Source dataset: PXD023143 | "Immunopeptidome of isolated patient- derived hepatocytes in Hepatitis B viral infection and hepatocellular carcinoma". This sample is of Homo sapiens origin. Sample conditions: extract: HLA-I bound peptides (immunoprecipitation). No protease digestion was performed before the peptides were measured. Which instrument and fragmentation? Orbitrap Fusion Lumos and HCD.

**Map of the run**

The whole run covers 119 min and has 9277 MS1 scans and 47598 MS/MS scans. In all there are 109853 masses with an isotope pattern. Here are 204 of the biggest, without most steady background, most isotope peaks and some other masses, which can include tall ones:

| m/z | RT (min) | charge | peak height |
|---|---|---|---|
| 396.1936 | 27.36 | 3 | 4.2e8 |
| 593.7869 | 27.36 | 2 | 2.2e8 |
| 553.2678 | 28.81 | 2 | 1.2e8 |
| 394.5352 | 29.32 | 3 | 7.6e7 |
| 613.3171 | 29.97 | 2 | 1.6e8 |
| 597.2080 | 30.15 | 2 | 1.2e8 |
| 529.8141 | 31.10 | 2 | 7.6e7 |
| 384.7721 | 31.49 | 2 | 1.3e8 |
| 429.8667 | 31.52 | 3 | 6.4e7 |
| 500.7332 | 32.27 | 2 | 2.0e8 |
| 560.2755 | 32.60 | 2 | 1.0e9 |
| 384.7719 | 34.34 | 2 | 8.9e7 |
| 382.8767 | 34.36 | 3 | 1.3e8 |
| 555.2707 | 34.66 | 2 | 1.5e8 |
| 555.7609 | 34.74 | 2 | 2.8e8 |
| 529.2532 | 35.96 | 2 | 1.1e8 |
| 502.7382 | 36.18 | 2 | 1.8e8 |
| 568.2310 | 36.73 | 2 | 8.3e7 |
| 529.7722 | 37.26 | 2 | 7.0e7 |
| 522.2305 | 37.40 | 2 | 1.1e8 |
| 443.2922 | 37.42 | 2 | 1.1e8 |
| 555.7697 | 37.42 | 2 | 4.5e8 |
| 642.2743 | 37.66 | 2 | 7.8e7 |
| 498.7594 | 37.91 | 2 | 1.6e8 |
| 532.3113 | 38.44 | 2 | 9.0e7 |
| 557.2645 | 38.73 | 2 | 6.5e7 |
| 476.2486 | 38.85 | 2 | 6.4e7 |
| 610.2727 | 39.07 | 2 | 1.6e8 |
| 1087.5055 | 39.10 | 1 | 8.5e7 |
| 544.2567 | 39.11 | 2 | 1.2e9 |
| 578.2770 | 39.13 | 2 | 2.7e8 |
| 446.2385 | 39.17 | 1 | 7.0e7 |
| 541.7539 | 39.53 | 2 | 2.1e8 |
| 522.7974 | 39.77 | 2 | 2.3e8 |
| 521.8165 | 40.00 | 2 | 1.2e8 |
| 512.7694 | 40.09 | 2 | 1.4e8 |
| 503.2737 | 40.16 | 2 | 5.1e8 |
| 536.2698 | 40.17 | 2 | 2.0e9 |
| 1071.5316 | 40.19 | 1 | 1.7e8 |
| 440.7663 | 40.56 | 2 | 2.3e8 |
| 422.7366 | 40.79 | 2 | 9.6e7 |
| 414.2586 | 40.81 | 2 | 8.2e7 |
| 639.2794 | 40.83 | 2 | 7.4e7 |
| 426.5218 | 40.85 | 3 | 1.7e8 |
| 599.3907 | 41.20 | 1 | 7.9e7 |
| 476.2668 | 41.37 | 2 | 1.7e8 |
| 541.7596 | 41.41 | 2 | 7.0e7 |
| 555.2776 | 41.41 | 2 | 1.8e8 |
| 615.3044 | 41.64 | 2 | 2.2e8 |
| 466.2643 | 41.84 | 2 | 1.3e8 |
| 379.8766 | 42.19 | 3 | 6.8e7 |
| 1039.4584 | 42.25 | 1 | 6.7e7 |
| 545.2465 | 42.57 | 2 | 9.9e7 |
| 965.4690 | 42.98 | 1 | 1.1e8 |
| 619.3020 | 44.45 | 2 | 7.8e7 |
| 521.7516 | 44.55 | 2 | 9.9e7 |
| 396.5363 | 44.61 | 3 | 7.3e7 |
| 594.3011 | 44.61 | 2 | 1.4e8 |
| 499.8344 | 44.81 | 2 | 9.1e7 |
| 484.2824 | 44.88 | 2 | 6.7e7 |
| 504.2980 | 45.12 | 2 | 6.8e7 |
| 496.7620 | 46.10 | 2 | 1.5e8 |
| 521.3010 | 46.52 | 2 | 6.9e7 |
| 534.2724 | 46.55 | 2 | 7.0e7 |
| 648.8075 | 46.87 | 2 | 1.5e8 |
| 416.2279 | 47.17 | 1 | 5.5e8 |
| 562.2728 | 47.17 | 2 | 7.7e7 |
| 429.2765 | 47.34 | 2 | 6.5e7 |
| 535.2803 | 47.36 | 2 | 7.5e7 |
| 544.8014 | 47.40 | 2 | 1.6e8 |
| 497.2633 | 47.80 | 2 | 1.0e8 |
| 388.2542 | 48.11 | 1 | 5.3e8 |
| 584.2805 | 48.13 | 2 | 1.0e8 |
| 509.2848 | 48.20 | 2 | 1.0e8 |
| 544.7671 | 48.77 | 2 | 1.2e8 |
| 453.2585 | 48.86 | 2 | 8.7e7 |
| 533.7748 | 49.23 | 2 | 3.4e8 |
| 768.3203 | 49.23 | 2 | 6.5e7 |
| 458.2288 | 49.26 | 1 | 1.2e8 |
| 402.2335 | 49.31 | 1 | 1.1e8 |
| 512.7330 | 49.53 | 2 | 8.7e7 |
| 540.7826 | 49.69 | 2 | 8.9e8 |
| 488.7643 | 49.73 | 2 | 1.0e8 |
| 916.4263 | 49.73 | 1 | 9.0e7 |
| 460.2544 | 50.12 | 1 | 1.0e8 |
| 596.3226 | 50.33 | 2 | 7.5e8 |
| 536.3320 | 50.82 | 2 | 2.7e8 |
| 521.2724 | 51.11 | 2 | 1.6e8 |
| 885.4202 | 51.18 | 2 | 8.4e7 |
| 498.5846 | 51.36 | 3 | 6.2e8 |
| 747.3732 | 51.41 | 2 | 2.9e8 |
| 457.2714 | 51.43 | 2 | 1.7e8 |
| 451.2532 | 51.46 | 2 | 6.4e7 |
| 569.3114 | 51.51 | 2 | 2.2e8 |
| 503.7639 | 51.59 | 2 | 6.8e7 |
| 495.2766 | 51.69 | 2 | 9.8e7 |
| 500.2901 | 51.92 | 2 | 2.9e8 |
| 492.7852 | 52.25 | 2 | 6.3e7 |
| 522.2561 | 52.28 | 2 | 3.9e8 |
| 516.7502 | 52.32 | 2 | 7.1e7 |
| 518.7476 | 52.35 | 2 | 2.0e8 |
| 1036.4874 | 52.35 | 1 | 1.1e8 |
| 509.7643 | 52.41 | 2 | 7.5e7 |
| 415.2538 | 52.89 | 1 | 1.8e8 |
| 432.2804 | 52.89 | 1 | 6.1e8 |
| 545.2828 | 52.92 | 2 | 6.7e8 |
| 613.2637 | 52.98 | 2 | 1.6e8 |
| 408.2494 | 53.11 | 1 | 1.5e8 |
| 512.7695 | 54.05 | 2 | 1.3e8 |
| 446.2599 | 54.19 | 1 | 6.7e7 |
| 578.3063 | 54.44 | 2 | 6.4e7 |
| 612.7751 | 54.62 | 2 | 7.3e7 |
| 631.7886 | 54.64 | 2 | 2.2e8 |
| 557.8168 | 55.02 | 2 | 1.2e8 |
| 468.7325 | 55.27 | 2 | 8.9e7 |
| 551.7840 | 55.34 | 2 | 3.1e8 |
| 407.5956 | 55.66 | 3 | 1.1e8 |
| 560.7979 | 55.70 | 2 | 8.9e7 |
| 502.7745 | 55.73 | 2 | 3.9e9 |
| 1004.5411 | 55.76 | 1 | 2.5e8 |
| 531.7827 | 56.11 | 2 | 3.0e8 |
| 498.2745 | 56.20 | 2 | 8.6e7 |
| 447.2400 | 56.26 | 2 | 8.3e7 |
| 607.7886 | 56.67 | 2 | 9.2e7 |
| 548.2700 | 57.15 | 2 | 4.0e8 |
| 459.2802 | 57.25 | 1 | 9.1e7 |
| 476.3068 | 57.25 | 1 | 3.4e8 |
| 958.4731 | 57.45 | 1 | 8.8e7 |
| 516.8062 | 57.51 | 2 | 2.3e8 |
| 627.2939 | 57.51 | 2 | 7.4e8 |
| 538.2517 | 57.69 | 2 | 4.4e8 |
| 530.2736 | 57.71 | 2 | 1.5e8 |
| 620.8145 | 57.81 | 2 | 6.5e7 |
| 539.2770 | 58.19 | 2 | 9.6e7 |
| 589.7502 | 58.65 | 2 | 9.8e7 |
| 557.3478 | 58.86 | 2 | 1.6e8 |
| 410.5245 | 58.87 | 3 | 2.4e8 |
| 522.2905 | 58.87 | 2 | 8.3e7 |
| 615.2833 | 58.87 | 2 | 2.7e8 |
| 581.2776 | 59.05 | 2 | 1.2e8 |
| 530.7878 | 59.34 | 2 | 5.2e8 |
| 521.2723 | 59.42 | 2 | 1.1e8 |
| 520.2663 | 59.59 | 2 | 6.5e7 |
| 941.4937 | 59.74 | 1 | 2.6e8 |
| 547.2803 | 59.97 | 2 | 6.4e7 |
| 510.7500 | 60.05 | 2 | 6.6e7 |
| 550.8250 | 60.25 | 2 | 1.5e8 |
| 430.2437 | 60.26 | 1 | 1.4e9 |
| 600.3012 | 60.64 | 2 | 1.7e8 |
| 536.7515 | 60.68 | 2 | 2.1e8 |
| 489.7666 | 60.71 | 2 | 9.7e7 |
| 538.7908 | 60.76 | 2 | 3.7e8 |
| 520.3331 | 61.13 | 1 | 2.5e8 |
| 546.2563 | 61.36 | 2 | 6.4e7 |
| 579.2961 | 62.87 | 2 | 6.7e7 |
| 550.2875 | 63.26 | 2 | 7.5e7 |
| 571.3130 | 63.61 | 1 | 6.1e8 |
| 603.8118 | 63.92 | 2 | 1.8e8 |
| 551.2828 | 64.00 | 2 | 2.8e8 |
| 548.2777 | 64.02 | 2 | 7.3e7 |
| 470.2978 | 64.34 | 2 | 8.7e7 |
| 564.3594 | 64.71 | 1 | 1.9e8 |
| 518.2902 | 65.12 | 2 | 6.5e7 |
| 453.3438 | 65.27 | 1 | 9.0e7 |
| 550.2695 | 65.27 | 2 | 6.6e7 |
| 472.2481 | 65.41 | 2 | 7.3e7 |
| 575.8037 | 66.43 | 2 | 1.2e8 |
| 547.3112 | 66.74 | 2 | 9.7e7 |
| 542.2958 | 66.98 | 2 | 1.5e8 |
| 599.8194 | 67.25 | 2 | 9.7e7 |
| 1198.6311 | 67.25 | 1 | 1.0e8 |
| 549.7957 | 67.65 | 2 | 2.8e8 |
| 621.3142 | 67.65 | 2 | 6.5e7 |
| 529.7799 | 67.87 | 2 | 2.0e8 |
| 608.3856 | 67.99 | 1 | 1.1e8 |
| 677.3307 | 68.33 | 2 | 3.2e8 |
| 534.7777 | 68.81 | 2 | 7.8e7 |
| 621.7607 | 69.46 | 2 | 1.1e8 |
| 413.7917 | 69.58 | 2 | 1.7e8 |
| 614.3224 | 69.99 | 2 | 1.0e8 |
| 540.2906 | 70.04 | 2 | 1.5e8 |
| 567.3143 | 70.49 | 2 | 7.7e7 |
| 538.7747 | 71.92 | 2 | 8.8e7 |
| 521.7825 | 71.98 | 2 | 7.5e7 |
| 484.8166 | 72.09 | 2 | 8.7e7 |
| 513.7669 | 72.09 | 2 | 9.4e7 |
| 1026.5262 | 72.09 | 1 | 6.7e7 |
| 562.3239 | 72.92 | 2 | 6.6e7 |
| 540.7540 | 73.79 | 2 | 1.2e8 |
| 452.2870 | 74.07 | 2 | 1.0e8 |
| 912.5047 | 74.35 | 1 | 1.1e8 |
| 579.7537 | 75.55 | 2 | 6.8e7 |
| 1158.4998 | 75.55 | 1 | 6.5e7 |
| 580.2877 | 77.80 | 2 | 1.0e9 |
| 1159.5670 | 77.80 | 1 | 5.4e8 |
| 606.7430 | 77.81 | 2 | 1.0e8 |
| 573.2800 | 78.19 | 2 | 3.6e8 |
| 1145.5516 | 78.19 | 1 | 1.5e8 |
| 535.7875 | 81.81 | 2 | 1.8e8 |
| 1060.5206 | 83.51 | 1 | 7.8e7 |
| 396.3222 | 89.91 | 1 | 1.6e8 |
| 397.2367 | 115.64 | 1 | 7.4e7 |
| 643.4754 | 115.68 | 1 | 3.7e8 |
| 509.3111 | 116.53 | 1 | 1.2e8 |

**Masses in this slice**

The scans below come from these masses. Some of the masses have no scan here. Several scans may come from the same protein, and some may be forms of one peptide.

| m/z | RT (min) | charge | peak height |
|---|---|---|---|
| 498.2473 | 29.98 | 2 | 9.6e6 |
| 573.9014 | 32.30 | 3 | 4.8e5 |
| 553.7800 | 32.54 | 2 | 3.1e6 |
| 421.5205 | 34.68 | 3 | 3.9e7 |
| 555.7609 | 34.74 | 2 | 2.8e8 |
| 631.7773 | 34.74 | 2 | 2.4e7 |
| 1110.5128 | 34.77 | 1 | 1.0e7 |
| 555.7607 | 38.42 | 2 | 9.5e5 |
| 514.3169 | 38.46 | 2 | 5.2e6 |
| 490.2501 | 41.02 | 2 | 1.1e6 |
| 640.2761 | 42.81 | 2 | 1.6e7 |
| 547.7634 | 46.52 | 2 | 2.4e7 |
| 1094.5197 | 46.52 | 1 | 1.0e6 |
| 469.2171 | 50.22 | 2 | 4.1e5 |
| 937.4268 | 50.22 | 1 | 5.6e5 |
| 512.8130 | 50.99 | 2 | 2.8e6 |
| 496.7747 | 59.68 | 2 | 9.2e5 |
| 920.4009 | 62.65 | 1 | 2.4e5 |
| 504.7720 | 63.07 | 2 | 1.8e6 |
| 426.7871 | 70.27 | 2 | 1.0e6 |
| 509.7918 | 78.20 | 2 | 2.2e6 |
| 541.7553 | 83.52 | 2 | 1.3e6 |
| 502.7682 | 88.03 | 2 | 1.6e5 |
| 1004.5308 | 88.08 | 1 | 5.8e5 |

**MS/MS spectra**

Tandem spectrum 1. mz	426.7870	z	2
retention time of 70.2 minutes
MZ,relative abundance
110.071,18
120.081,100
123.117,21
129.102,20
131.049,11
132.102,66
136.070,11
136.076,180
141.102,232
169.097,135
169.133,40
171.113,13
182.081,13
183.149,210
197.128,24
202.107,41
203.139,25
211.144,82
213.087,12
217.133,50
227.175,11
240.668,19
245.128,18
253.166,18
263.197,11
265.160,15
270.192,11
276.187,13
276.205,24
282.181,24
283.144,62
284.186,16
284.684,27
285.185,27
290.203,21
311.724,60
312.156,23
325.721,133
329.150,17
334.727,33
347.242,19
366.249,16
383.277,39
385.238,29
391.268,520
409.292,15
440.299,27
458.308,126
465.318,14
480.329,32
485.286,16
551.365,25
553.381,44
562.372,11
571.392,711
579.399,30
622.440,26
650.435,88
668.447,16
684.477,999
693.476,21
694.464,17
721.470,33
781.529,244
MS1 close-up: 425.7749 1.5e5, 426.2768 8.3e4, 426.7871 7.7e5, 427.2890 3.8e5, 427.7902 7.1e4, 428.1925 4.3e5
Interpreted peaks:
y1 132.10
a2 141.10
b2 169.10
int(VA) 171.11
int(PL-CO) 183.15
y2 203.14
int(PL) 211.14
int(LL) 227.18
int(LR) 270.19
b5++ 276.19
b3 282.18
b6++ 325.72
int(LLR) 383.28
y7++ 391.27
y4-H2O 440.30
y4 458.31
int(PLLR) 480.33
b5 551.37
y5 571.39
int(PLLRV) 579.40
a6 622.44
b6 650.44
y6 684.48
a7 693.48
b7 721.47
y7 781.53
Candidate peptides:
1. APLLRVAL [99%]
From: Transmembrane protein 87B (TMEM87B, Q96K49)

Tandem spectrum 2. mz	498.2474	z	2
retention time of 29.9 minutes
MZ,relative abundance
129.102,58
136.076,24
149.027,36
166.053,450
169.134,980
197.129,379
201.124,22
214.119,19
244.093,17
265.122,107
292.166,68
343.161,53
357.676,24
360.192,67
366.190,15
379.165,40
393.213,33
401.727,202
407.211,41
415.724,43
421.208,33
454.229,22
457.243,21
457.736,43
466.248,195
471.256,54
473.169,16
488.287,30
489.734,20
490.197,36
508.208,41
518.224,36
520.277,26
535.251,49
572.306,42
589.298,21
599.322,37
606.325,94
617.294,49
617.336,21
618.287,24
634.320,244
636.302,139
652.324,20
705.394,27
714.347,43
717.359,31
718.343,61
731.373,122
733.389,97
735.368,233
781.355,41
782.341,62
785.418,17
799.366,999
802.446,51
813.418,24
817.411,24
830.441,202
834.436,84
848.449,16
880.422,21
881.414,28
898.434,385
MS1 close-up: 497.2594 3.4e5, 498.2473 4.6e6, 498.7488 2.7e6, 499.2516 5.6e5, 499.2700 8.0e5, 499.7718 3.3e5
Interpreted peaks:
imm. Y 136.08
y1 166.05
a2 169.13
b2 197.13
y2-CH4SO 201.12
int(NV) 214.12
int(EN) 244.09
y2 265.12
int(YK) 292.17
int(ENV) 343.16
b6-NH3++ 357.68
b3 360.19
b6++ 366.19
y3 379.17
b7-NH3++ 407.21
b7++ 415.72
int(YKE) 421.21
precursor-CH4SO++ 466.25
b4-NH3 471.26
b4 488.29
precursor-NH3++ 489.73
y4-H2O 490.20
y4 508.21
int(VYKE) 520.28
int(YKEN) 535.25
y5-CH4SO 572.31
b5-H2O 599.32
b5 617.34
y5-H2O 618.29
y5 636.30
b6-NH3 714.35
b6 731.37
y6-CH4SO 735.37
y6-H2O 781.36
y6-NH3 782.34
y6 799.37
a7 802.45
b7-NH3 813.42
b7 830.44
y7-CH4SO 834.44
y7-H2O 880.42
y7-NH3 881.41
y7 898.43
Candidate peptides:
1. PVYKENVM(+15.99) [99%]
From: UDP-glucuronosyltransferase 2B15 (UGT2B15, P54855)

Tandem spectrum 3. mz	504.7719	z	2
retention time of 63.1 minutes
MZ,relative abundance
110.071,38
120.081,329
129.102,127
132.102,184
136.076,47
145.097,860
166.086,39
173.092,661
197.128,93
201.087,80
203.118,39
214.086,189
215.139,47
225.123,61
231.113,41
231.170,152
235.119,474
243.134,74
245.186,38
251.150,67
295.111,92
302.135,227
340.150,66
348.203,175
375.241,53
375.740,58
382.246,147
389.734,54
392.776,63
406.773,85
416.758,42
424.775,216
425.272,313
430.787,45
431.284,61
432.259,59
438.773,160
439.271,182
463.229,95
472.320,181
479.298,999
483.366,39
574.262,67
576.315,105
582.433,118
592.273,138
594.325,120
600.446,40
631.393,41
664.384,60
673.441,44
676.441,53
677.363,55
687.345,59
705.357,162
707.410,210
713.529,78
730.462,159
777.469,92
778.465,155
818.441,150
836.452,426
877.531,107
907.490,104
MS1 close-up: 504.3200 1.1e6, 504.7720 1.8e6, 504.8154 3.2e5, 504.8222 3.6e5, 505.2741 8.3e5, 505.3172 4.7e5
Interpreted peaks:
imm. H 110.07
y1 132.10
a2 145.10
b2 173.09
int(AE) 201.09
int(EL-CO) 215.14
int(EL-H2O) 225.12
int(PH) 235.12
int(EL) 243.13
y2 245.19
int(HI) 251.15
b3 302.14
int(PHI) 348.20
y3 382.25
int(LDPH) 463.23
y4 479.30
y5-H2O 576.32
y5 594.33
y6 707.41
y7-H2O 818.44
y7 836.45
y8 907.49
Candidate peptides:
1. TAELDPHIL [99%]
From: Nuclear cap-binding protein subunit 1 (NCBP1, Q09161)
Likely co-fragmented peptide: FM(+15.99)LKKIVL/2 at m/z 504.32, with y2 231.17, b2 295.11, y5 600.45, b5 664.38, y6 713.53, b6 777.47

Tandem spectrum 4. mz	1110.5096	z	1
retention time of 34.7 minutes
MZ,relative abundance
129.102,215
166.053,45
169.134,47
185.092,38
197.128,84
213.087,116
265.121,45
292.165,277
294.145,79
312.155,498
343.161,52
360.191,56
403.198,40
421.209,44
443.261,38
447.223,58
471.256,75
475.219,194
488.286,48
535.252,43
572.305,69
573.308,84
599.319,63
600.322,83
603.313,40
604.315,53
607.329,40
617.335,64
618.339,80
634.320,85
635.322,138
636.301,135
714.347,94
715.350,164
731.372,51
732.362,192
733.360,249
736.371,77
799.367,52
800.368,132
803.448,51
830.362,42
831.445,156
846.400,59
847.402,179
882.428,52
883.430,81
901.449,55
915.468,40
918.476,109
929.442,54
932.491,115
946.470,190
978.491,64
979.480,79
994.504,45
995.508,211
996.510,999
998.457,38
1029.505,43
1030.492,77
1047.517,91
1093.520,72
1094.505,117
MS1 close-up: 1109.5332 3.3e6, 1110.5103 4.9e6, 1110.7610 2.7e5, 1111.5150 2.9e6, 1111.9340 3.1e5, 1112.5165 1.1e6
Compared with scan 2, the neutral mass is about 115.02 Da heavier. Recurring here: scan 2's y1, y2, y5 and y6. Moved by the same mass: scan 2's b2 to 312.16 (b3 here), b3 to 475.22 (b4 here), b4 to 603.31 (b5 here), b5 to 732.36 (b6 here), b6 to 846.40 (b7 here).
Interpreted peaks:
y1 166.05
a2 185.09
b2 213.09
y2 265.12
b3 312.16
int(ENV) 343.16
int(PVY) 360.19
int(YKE-H2O) 403.20
int(YKE) 421.21
a4 447.22
int(KENV) 471.26
b4 475.22
int(PVYK) 488.29
int(YKEN) 535.25
y5-CH4SO 572.31
b5 603.31
y5 636.30
b6-H2O 714.35
int(PVYKEN) 731.37
b6 732.36
y6 799.37
b7 846.40
Candidate peptides:
1. DPVYKENVM(+15.99) [99%]
From: UDP-glucuronosyltransferase 2B15 (UGT2B15, P54855)

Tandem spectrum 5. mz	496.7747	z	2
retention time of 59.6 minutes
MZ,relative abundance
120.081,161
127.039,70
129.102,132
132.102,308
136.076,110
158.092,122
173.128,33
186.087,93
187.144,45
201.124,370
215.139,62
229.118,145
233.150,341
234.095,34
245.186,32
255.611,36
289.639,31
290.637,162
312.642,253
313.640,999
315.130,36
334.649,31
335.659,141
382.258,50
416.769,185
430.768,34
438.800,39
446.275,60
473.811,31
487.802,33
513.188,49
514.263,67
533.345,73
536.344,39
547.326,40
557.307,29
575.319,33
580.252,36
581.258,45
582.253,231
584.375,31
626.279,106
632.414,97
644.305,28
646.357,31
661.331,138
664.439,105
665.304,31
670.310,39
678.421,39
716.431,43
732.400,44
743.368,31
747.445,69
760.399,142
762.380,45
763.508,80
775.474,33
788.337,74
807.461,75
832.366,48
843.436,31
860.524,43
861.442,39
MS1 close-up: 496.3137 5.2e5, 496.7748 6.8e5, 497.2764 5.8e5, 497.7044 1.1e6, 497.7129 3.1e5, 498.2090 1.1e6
Interpreted peaks:
imm. F 120.08
y1 132.10
a2 158.09
b2 186.09
y2-H2O 215.14
y2 233.15
b3 315.13
int(KAFV) 446.28
b5 514.26
b6-NH3 644.31
b6 661.33
y6 678.42
a7 732.40
b7-NH3 743.37
b7 760.40
y7 807.46
b8-H2O 843.44
b8 861.44
Candidate peptides:
1. NAEKAFVTL [99%]
From: ATP-binding cassette sub-family C member 6 (ABCC6, O95255)

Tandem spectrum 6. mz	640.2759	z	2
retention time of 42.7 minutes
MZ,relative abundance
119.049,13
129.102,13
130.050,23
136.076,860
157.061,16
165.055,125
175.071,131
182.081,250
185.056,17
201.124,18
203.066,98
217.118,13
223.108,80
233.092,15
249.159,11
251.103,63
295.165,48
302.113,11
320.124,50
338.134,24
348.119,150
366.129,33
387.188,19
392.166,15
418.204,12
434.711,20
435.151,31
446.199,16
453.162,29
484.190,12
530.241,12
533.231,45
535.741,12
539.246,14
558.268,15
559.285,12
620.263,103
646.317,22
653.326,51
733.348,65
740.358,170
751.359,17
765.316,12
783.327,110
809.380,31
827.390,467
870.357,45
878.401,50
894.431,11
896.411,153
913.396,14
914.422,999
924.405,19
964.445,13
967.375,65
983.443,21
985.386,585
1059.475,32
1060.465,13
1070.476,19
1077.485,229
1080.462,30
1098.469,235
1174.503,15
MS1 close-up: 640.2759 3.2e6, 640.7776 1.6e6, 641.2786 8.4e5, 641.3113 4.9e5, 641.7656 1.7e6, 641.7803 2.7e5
Interpreted peaks:
imm. Y 136.08
a2 175.07
y1 182.08
b2-H2O 185.06
b2 203.07
int(SY-CO) 223.11
int(SY-H2O) 233.09
int(SY) 251.10
y2 295.17
a3 338.13
b3-H2O 348.12
b3 366.13
b7++ 392.17
int(SSSR) 418.20
b4-H2O 435.15
int(SRSD) 446.20
b4 453.16
b9-H2O++ 484.19
y9-H2O++ 530.24
y9++ 539.25
y5 653.33
y6 740.36
b7-H2O 765.32
b7 783.33
y7-H2O 809.38
y7 827.39
b8 870.36
y8-H2O 896.41
y8 914.42
b9-H2O 967.38
b9 985.39
y9-H2O 1059.48
y9-NH3 1060.47
a10 1070.48
y9 1077.49
b10-H2O 1080.46
b10 1098.47
Candidate peptides:
1. DSYSSSRSDLY [99%]
From: RNA-binding motif protein, X chromosome (RBMX, P38159) (or a close relative)

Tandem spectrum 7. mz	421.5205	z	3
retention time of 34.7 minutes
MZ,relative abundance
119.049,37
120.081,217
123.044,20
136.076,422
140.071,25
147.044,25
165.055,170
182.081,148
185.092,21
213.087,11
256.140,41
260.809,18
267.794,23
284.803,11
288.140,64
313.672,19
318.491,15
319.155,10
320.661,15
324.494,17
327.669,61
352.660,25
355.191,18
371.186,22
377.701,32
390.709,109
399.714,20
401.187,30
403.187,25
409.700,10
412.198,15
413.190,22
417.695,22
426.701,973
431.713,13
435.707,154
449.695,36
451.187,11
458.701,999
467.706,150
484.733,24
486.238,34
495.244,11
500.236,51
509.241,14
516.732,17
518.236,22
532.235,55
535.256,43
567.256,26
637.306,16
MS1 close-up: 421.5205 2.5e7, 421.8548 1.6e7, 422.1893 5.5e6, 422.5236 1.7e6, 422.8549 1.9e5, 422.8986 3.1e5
Interpreted peaks:
imm. F 120.08
imm. Y 136.08
y1 182.08
b2-H2O 213.09
b5-H2O++ 327.67
b6-H2O++ 401.19
b7-H2O++ 458.70
b7++ 467.71
y7-CH4SO++ 484.73
y7++ 516.73
b8-H2O++ 532.24
y8-CH4SO++ 535.26
y8++ 567.26
Candidate peptides:
1. ETERRM(+15.99)DFY [99%]
From: Maturin (MTURN, Q8N3F0)

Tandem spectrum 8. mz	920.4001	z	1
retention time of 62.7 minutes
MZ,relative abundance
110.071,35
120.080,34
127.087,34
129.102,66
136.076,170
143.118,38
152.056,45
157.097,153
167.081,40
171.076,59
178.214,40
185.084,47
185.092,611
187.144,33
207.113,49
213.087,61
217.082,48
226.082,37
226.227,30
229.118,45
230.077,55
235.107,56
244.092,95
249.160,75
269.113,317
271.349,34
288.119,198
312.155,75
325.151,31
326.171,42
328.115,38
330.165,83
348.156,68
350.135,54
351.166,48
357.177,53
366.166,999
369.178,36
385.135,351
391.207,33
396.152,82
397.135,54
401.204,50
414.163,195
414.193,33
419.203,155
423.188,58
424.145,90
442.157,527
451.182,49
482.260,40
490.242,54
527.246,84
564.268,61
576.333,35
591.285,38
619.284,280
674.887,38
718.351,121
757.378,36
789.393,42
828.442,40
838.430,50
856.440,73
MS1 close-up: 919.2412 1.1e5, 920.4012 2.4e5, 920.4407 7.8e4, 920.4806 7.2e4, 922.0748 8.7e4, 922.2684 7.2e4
Interpreted peaks:
imm. Y 136.08
a2 185.09
b2 213.09
int(TD) 217.08
int(DGG) 230.08
y2 269.11
b3 328.12
y3-H2O 348.16
y3 366.17
b4 385.14
a5 414.16
b5-H2O 424.15
b5 442.16
Candidate peptides:
1. (-17.03)-QTDGGIPSY [99%]
From: Terminal uridylyltransferase 4 (TUT4, Q5TAX3)

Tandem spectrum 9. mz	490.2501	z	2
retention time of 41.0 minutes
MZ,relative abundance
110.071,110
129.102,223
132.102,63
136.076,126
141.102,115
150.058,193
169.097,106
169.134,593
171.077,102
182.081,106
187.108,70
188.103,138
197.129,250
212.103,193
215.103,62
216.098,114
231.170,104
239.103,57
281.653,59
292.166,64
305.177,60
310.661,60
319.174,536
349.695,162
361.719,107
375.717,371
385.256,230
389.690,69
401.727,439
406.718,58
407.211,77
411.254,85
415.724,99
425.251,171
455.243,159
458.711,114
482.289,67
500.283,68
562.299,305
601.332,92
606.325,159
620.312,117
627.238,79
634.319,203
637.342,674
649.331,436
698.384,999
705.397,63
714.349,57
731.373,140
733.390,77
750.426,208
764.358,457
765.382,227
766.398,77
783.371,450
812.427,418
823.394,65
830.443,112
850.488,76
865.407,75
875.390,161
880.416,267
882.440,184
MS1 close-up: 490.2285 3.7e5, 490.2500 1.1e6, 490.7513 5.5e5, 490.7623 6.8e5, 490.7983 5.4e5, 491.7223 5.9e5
Relative to scan 2, the neutral mass is about 15.99 Da lighter. The peaks in common include that scan's b2, b6, b7 and b7++. Shifted by that mass: that scan's y1 to 150.06, y5 to 620.31, y6 to 783.37, y7 to 882.44.
Interpreted peaks:
imm. Y 136.08
y1 150.06
a2 169.13
b2 197.13
y5++ 310.66
b7-H2O++ 406.72
b7-NH3++ 407.21
b7++ 415.72
y5 620.31
b6-NH3 714.35
b6 731.37
y6 783.37
b7-H2O 812.43
b7 830.44
y7-NH3 865.41
y7 882.44
Candidate peptides:
1. PVYKENVM [98%]
From: UDP-glucuronosyltransferase 2B15 (UGT2B15, P54855)

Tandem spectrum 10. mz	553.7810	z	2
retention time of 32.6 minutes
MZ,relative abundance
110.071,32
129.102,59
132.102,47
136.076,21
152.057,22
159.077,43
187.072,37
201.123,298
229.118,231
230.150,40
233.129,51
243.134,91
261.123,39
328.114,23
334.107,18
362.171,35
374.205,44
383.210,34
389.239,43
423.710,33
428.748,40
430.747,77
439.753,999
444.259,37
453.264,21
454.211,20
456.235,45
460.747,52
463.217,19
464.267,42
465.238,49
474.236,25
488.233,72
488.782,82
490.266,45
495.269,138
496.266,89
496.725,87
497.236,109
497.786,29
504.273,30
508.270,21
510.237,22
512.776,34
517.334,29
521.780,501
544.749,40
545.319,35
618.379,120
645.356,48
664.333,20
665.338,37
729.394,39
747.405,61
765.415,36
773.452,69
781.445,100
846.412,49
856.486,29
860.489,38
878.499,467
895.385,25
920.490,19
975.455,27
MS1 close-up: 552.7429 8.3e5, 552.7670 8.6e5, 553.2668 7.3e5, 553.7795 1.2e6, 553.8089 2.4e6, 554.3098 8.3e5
Interpreted peaks:
y1 132.10
a2 159.08
b2 187.07
y2-H2O 243.13
b3 334.11
b7++ 423.71
y7-CH4SO++ 428.75
y7++ 460.75
y8-CH4SO++ 464.27
b8++ 488.23
y8++ 496.27
precursor-CH4SO++ 521.78
y5 645.36
y6 773.45
b7 846.41
y7-CH4SO 856.49
y7 920.49
b8 975.46
Candidate peptides:
1. DAM(+15.99)KRVEEI [90%]
From: Probable ribosome biogenesis protein RLP24 (RSL24D1, Q9UHA3)
Likely co-fragmented peptide: VEPYTKKEL/2 at m/z 553.81, with b2 229.12, y3 389.24, y4 517.33, y5 618.38, y6 781.45, y7 878.50

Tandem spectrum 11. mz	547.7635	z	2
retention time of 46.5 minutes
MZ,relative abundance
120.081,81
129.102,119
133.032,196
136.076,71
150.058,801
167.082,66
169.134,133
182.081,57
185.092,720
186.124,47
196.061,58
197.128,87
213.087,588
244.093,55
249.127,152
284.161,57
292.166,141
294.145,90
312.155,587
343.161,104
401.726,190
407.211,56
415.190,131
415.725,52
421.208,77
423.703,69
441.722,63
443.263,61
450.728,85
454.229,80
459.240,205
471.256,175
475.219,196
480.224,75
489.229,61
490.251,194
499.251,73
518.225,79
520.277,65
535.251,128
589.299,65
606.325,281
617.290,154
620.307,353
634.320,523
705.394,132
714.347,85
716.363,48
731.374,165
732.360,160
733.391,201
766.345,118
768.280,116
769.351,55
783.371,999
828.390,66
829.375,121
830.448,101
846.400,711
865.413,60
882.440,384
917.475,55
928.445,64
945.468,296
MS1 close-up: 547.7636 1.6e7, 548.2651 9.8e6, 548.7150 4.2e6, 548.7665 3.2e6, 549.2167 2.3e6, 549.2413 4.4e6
Against scan 4, this peptide measures about 15.99 Da lighter. Shared peaks include that scan's b2, b3, b4, b6 and b7. Shifted by that mass: scan 4's y1 to 150.06, y2 to 249.13, y5 to 620.31, y6 to 783.37.
Interpreted peaks:
imm. Y 136.08
y1 150.06
int(PV-CO) 169.13
a2 185.09
int(PV) 197.13
b2 213.09
int(EN) 244.09
y2 249.13
a3 284.16
int(YK) 292.17
b3-H2O 294.15
b3 312.16
int(ENV) 343.16
b7-NH3++ 415.19
int(YKE) 421.21
b7++ 423.70
y7++ 441.72
int(KENV) 471.26
b4 475.22
y8++ 490.25
int(VYKE) 520.28
int(YKEN) 535.25
y5 620.31
b6-H2O 714.35
int(PVYKEN) 731.37
b6 732.36
y6-NH3 766.35
y6 783.37
b7-H2O 828.39
b7-NH3 829.38
b7 846.40
y7-NH3 865.41
y7 882.44
a8 917.48
b8-NH3 928.45
b8 945.47
Candidate peptides:
1. DPVYKENVM [99%]
From: UDP-glucuronosyltransferase 2B15 (UGT2B15, P54855)

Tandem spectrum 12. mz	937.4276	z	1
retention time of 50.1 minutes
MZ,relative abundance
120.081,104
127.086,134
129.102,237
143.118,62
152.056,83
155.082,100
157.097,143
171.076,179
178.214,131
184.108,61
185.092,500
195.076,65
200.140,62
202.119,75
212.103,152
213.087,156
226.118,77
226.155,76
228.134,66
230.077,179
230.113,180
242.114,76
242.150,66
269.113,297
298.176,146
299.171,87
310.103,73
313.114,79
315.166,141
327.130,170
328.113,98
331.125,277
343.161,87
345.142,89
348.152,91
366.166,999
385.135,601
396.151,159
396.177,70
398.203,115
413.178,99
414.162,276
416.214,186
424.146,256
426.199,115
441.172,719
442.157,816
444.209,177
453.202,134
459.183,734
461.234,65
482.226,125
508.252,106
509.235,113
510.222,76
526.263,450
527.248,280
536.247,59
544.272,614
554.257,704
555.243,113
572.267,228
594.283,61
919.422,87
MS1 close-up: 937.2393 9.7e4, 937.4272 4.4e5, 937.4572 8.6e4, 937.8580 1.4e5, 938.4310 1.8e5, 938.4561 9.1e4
Compared with scan 8, the neutral mass is about 17.03 Da heavier. Shared peaks include scan 8's y2 and y3. Moved by the same mass: that scan's b2 to 230.11, b3 to 345.14, b5 to 459.18.
Interpreted peaks:
int(PS-CO) 157.10
int(PS) 185.09
a2 202.12
int(GGI) 228.13
int(DGG) 230.08
b2 230.11
y2 269.11
int(IPS) 298.18
int(TDGG) 331.13
int(DGGI) 343.16
b3 345.14
y3-H2O 348.15
y3 366.17
b4-NH3 385.14
b5-H2O 441.17
b5-NH3 442.16
b5 459.18
a6 544.27
b6-H2O 554.26
b6-NH3 555.24
b6 572.27
precursor-H2O 919.42
Candidate peptides:
1. QTDGGIPSY [99%]
From: Terminal uridylyltransferase 4 (TUT4, Q5TAX3)

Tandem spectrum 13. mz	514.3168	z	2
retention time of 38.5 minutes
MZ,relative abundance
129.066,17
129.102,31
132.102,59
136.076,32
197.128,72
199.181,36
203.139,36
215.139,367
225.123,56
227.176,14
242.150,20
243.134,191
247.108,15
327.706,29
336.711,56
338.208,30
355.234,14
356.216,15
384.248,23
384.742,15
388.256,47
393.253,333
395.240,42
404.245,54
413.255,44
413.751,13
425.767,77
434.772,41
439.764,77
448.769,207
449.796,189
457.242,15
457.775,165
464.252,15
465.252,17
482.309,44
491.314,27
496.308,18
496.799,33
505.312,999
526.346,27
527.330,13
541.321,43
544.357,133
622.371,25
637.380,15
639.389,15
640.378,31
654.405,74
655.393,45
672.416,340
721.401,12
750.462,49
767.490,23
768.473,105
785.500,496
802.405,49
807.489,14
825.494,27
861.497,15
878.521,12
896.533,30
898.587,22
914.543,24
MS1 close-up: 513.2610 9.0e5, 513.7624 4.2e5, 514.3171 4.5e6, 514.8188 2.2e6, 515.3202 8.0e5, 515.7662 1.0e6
Interpreted peaks:
int(GA) 129.07
y1 132.10
int(LL-CO) 199.18
y2 203.14
a2 215.14
b2-H2O 225.12
int(LL) 227.18
y3-H2O 242.15
b2 243.13
y6++ 336.71
b3-H2O 338.21
int(LLQ) 355.23
b3 356.22
b6++ 384.74
y4 388.26
y7++ 393.25
b7-H2O++ 404.25
b7++ 413.26
b8-H2O++ 439.76
b8++ 448.77
y8++ 449.80
precursor-H2O++ 505.31
int(LQRK) 526.35
y5-NH3 527.33
y5 544.36
b5-H2O 622.37
b5 640.38
y6-NH3 655.39
y6 672.42
b6-H2O 750.46
b6 768.47
y7 785.50
b7-H2O 807.49
b7 825.49
b8-H2O 878.52
b8 896.53
y8 898.59
Candidate peptides:
1. ELLQRKGAL [99%]
From: ATP-binding cassette sub-family C member 6 (ABCC6, O95255)

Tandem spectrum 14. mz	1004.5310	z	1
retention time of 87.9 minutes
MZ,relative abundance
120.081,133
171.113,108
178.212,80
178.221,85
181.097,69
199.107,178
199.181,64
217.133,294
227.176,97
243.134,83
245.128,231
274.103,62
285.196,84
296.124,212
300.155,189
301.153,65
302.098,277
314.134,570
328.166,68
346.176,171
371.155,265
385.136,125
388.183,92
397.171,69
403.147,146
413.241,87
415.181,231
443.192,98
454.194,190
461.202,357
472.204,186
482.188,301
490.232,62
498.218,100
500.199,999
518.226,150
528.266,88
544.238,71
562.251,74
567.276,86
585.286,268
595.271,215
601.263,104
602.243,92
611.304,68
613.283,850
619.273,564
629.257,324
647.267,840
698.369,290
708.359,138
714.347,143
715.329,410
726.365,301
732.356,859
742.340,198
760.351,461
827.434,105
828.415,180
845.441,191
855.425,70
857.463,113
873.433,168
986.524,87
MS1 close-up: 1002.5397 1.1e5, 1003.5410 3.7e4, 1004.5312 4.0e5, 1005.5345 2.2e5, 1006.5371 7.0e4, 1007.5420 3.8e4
Interpreted peaks:
imm. F 120.08
a2 217.13
y2-H2O 227.18
b2 245.13
int(TDG) 274.10
int(PTD-H2O) 296.12
int(GEL) 300.16
int(DGE) 302.10
int(PTD) 314.13
b3 346.18
int(PTDG) 371.16
int(TDGE) 403.15
int(GELL) 413.24
int(DGEL) 415.18
b4-H2O 443.19
b4 461.20
a5 490.23
int(PTDGE) 500.20
b5 518.23
int(PTDGEL) 613.28
a6 619.27
b6-H2O 629.26
b6 647.27
a7 732.36
b7-H2O 742.34
b7 760.35
a8 845.44
b8-H2O 855.43
y8 857.46
b8 873.43
precursor-H2O 986.52
Candidate peptides:
1. FPTDGELLL [99%]
From: 17-beta-hydroxysteroid dehydrogenase type 2 (HSD17B2, P37059)

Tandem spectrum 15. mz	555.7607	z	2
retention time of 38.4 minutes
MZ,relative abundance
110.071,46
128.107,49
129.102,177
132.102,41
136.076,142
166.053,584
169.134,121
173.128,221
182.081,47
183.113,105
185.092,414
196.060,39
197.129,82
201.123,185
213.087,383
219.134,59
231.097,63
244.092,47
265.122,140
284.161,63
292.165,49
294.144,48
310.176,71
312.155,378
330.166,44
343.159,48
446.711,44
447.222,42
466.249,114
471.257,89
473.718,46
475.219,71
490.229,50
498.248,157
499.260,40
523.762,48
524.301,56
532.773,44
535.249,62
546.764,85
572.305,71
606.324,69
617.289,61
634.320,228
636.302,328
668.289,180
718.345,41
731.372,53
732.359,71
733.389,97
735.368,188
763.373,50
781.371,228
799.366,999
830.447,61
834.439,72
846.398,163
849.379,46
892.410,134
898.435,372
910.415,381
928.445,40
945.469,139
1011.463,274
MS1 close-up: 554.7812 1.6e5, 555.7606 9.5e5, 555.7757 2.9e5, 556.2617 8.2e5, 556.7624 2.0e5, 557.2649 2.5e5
Same neutral mass as scan 4, at another charge, but 4 min later. Recurring here: scan 4's b3, b4, b6, b7, y1, y2, y5 and y6.
Interpreted peaks:
imm. Y 136.08
y1 166.05
int(PV-CO) 169.13
a2 185.09
int(PV) 197.13
y2-CH4SO 201.12
b2 213.09
int(EN) 244.09
y2 265.12
a3 284.16
int(YK) 292.17
b3-H2O 294.14
b3 312.16
int(ENV) 343.16
a4 447.22
y8-CH4SO++ 466.25
int(KENV) 471.26
b4 475.22
y8++ 498.25
precursor-CH4SO++ 523.76
int(YKEN) 535.25
y5-CH4SO 572.31
y5 636.30
int(PVYKEN) 731.37
b6 732.36
y6-CH4SO 735.37
y6 799.37
y7-CH4SO 834.44
b7 846.40
y7 898.44
b8-NH3 928.45
b8 945.47
Candidate peptides:
1. DPVYKENVM(+15.99) [99%]
From: UDP-glucuronosyltransferase 2B15 (UGT2B15, P54855)

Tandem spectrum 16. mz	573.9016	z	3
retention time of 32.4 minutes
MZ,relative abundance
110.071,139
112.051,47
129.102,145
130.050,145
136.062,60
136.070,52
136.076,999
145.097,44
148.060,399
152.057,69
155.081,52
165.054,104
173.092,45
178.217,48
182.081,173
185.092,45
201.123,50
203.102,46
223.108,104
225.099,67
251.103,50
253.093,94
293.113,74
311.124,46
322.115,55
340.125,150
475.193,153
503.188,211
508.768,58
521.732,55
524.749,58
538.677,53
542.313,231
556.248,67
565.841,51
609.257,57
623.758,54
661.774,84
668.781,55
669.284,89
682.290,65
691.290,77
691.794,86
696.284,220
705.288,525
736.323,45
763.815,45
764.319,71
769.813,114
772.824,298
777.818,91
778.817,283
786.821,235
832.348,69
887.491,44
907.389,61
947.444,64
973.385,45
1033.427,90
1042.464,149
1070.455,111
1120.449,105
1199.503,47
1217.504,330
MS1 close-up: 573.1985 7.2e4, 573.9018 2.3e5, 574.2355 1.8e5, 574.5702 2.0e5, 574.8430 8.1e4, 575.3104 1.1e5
Interpreted peaks:
imm. H 110.07
y1-H2O 130.05
imm. Y 136.08
y1 148.06
int(PS) 185.09
a2 223.11
int(DH-CO) 225.10
b2 251.10
int(DH) 253.09
y2-H2O 293.11
y2 311.12
int(SDH-H2O) 322.12
int(SDH) 340.13
a4 475.19
b4 503.19
y11++ 609.26
b12++ 661.77
y12-H2O++ 668.78
y5 669.28
b13-H2O++ 696.28
b13++ 705.29
y14-H2O++ 769.81
b14-H2O++ 777.82
y14++ 778.82
b14++ 786.82
y6 832.35
y9 1033.43
y10 1120.45
y11-H2O 1199.50
y11 1217.50
Candidate peptides:
1. YSDHPSGGSYRDSYE [99%]
From: RNA-binding motif protein, X chromosome (RBMX, P38159) (or a close relative)

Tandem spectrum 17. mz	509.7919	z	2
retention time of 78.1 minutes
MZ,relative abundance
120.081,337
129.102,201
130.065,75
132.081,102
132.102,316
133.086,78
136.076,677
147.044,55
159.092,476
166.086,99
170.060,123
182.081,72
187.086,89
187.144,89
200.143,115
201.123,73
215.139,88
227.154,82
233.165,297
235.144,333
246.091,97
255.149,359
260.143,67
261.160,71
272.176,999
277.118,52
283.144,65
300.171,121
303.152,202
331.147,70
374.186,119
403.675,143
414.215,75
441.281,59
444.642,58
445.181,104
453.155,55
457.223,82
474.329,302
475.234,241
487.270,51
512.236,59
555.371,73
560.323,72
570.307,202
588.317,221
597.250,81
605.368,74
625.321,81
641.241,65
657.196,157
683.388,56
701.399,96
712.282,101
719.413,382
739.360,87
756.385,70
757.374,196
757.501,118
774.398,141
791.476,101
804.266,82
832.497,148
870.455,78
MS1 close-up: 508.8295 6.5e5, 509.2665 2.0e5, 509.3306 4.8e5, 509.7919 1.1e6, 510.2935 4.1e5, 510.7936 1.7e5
Interpreted peaks:
y1 132.10
imm. W 159.09
a2 272.18
b2 300.17
int(NMK) 374.19
b3 414.22
y4 474.33
int(NMKT) 475.23
int(INMK) 487.27
y5 605.37
y6-H2O 701.40
y6 719.41
b6-H2O 756.39
b6-NH3 757.37
b6 774.40
y7 832.50
b7-NH3 870.46
Candidate peptides:
1. WINMKTIL [99%]
From: UDP-glucuronosyltransferase 2B15 (UGT2B15, P54855) (or a close relative)

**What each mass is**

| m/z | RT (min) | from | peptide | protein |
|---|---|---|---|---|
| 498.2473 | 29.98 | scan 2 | PVYKENVM(+15.99) | UGT2B15 |
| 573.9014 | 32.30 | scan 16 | YSDHPSGGSYRDSYE | RBMX (or a close relative) |
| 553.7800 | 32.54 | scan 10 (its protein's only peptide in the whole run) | DAM(+15.99)KRVEEI | RSL24D1 (rests on one peptide) |
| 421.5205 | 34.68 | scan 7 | ETERRM(+15.99)DFY | MTURN |
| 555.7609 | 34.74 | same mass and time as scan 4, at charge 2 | DPVYKENVM(+15.99) | UGT2B15 |
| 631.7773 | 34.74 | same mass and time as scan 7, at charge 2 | ETERRM(+15.99)DFY | MTURN |
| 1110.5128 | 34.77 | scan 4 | DPVYKENVM(+15.99) | UGT2B15 |
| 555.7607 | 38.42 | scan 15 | DPVYKENVM(+15.99) | UGT2B15 |
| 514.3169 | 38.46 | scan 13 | ELLQRKGAL | ABCC6 |
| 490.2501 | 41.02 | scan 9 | PVYKENVM | UGT2B15 |
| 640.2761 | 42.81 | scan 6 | DSYSSSRSDLY | RBMX (or a close relative) |
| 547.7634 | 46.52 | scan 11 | DPVYKENVM | UGT2B15 |
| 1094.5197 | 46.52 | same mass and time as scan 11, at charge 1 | DPVYKENVM | UGT2B15 |
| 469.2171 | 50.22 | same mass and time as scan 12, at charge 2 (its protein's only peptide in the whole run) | QTDGGIPSY | TUT4 (rests on one peptide) |
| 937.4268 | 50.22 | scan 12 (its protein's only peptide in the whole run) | QTDGGIPSY | TUT4 (rests on one peptide) |
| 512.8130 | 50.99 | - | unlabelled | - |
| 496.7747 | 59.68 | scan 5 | NAEKAFVTL | ABCC6 |
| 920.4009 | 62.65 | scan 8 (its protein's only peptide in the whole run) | (-17.03)-QTDGGIPSY | TUT4 (rests on one peptide) |
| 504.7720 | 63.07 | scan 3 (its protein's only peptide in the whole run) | TAELDPHIL | NCBP1 (rests on one peptide) |
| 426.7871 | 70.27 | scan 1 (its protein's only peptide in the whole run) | APLLRVAL | TMEM87B (rests on one peptide) |
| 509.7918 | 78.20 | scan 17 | WINMKTIL | UGT2B15 (or a close relative) |
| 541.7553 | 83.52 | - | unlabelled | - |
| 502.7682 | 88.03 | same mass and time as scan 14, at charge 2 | FPTDGELLL | HSD17B2 |
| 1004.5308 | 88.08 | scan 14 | FPTDGELLL | HSD17B2 |

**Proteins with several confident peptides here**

- Scans 2, 4, 9, 11, 15 and 17: 3 peptides of UDP-glucuronosyltransferase 2B15 (UGT2B15, P54855). These scans cover residues 36-43 and 436-444 of its 530 residues. 1 of the peptides could also come from a close relative.
- Scans 5 and 13: 2 peptides of ATP-binding cassette sub-family C member 6 (ABCC6, O95255). These scans cover residues 563-571 and 839-847 of its 1503 residues.
- Scans 6 and 16: 2 peptides of RNA-binding motif protein, X chromosome (RBMX, P38159). These scans cover residues 272-286 and 325-335 of its 391 residues. Each could also come from a close relative.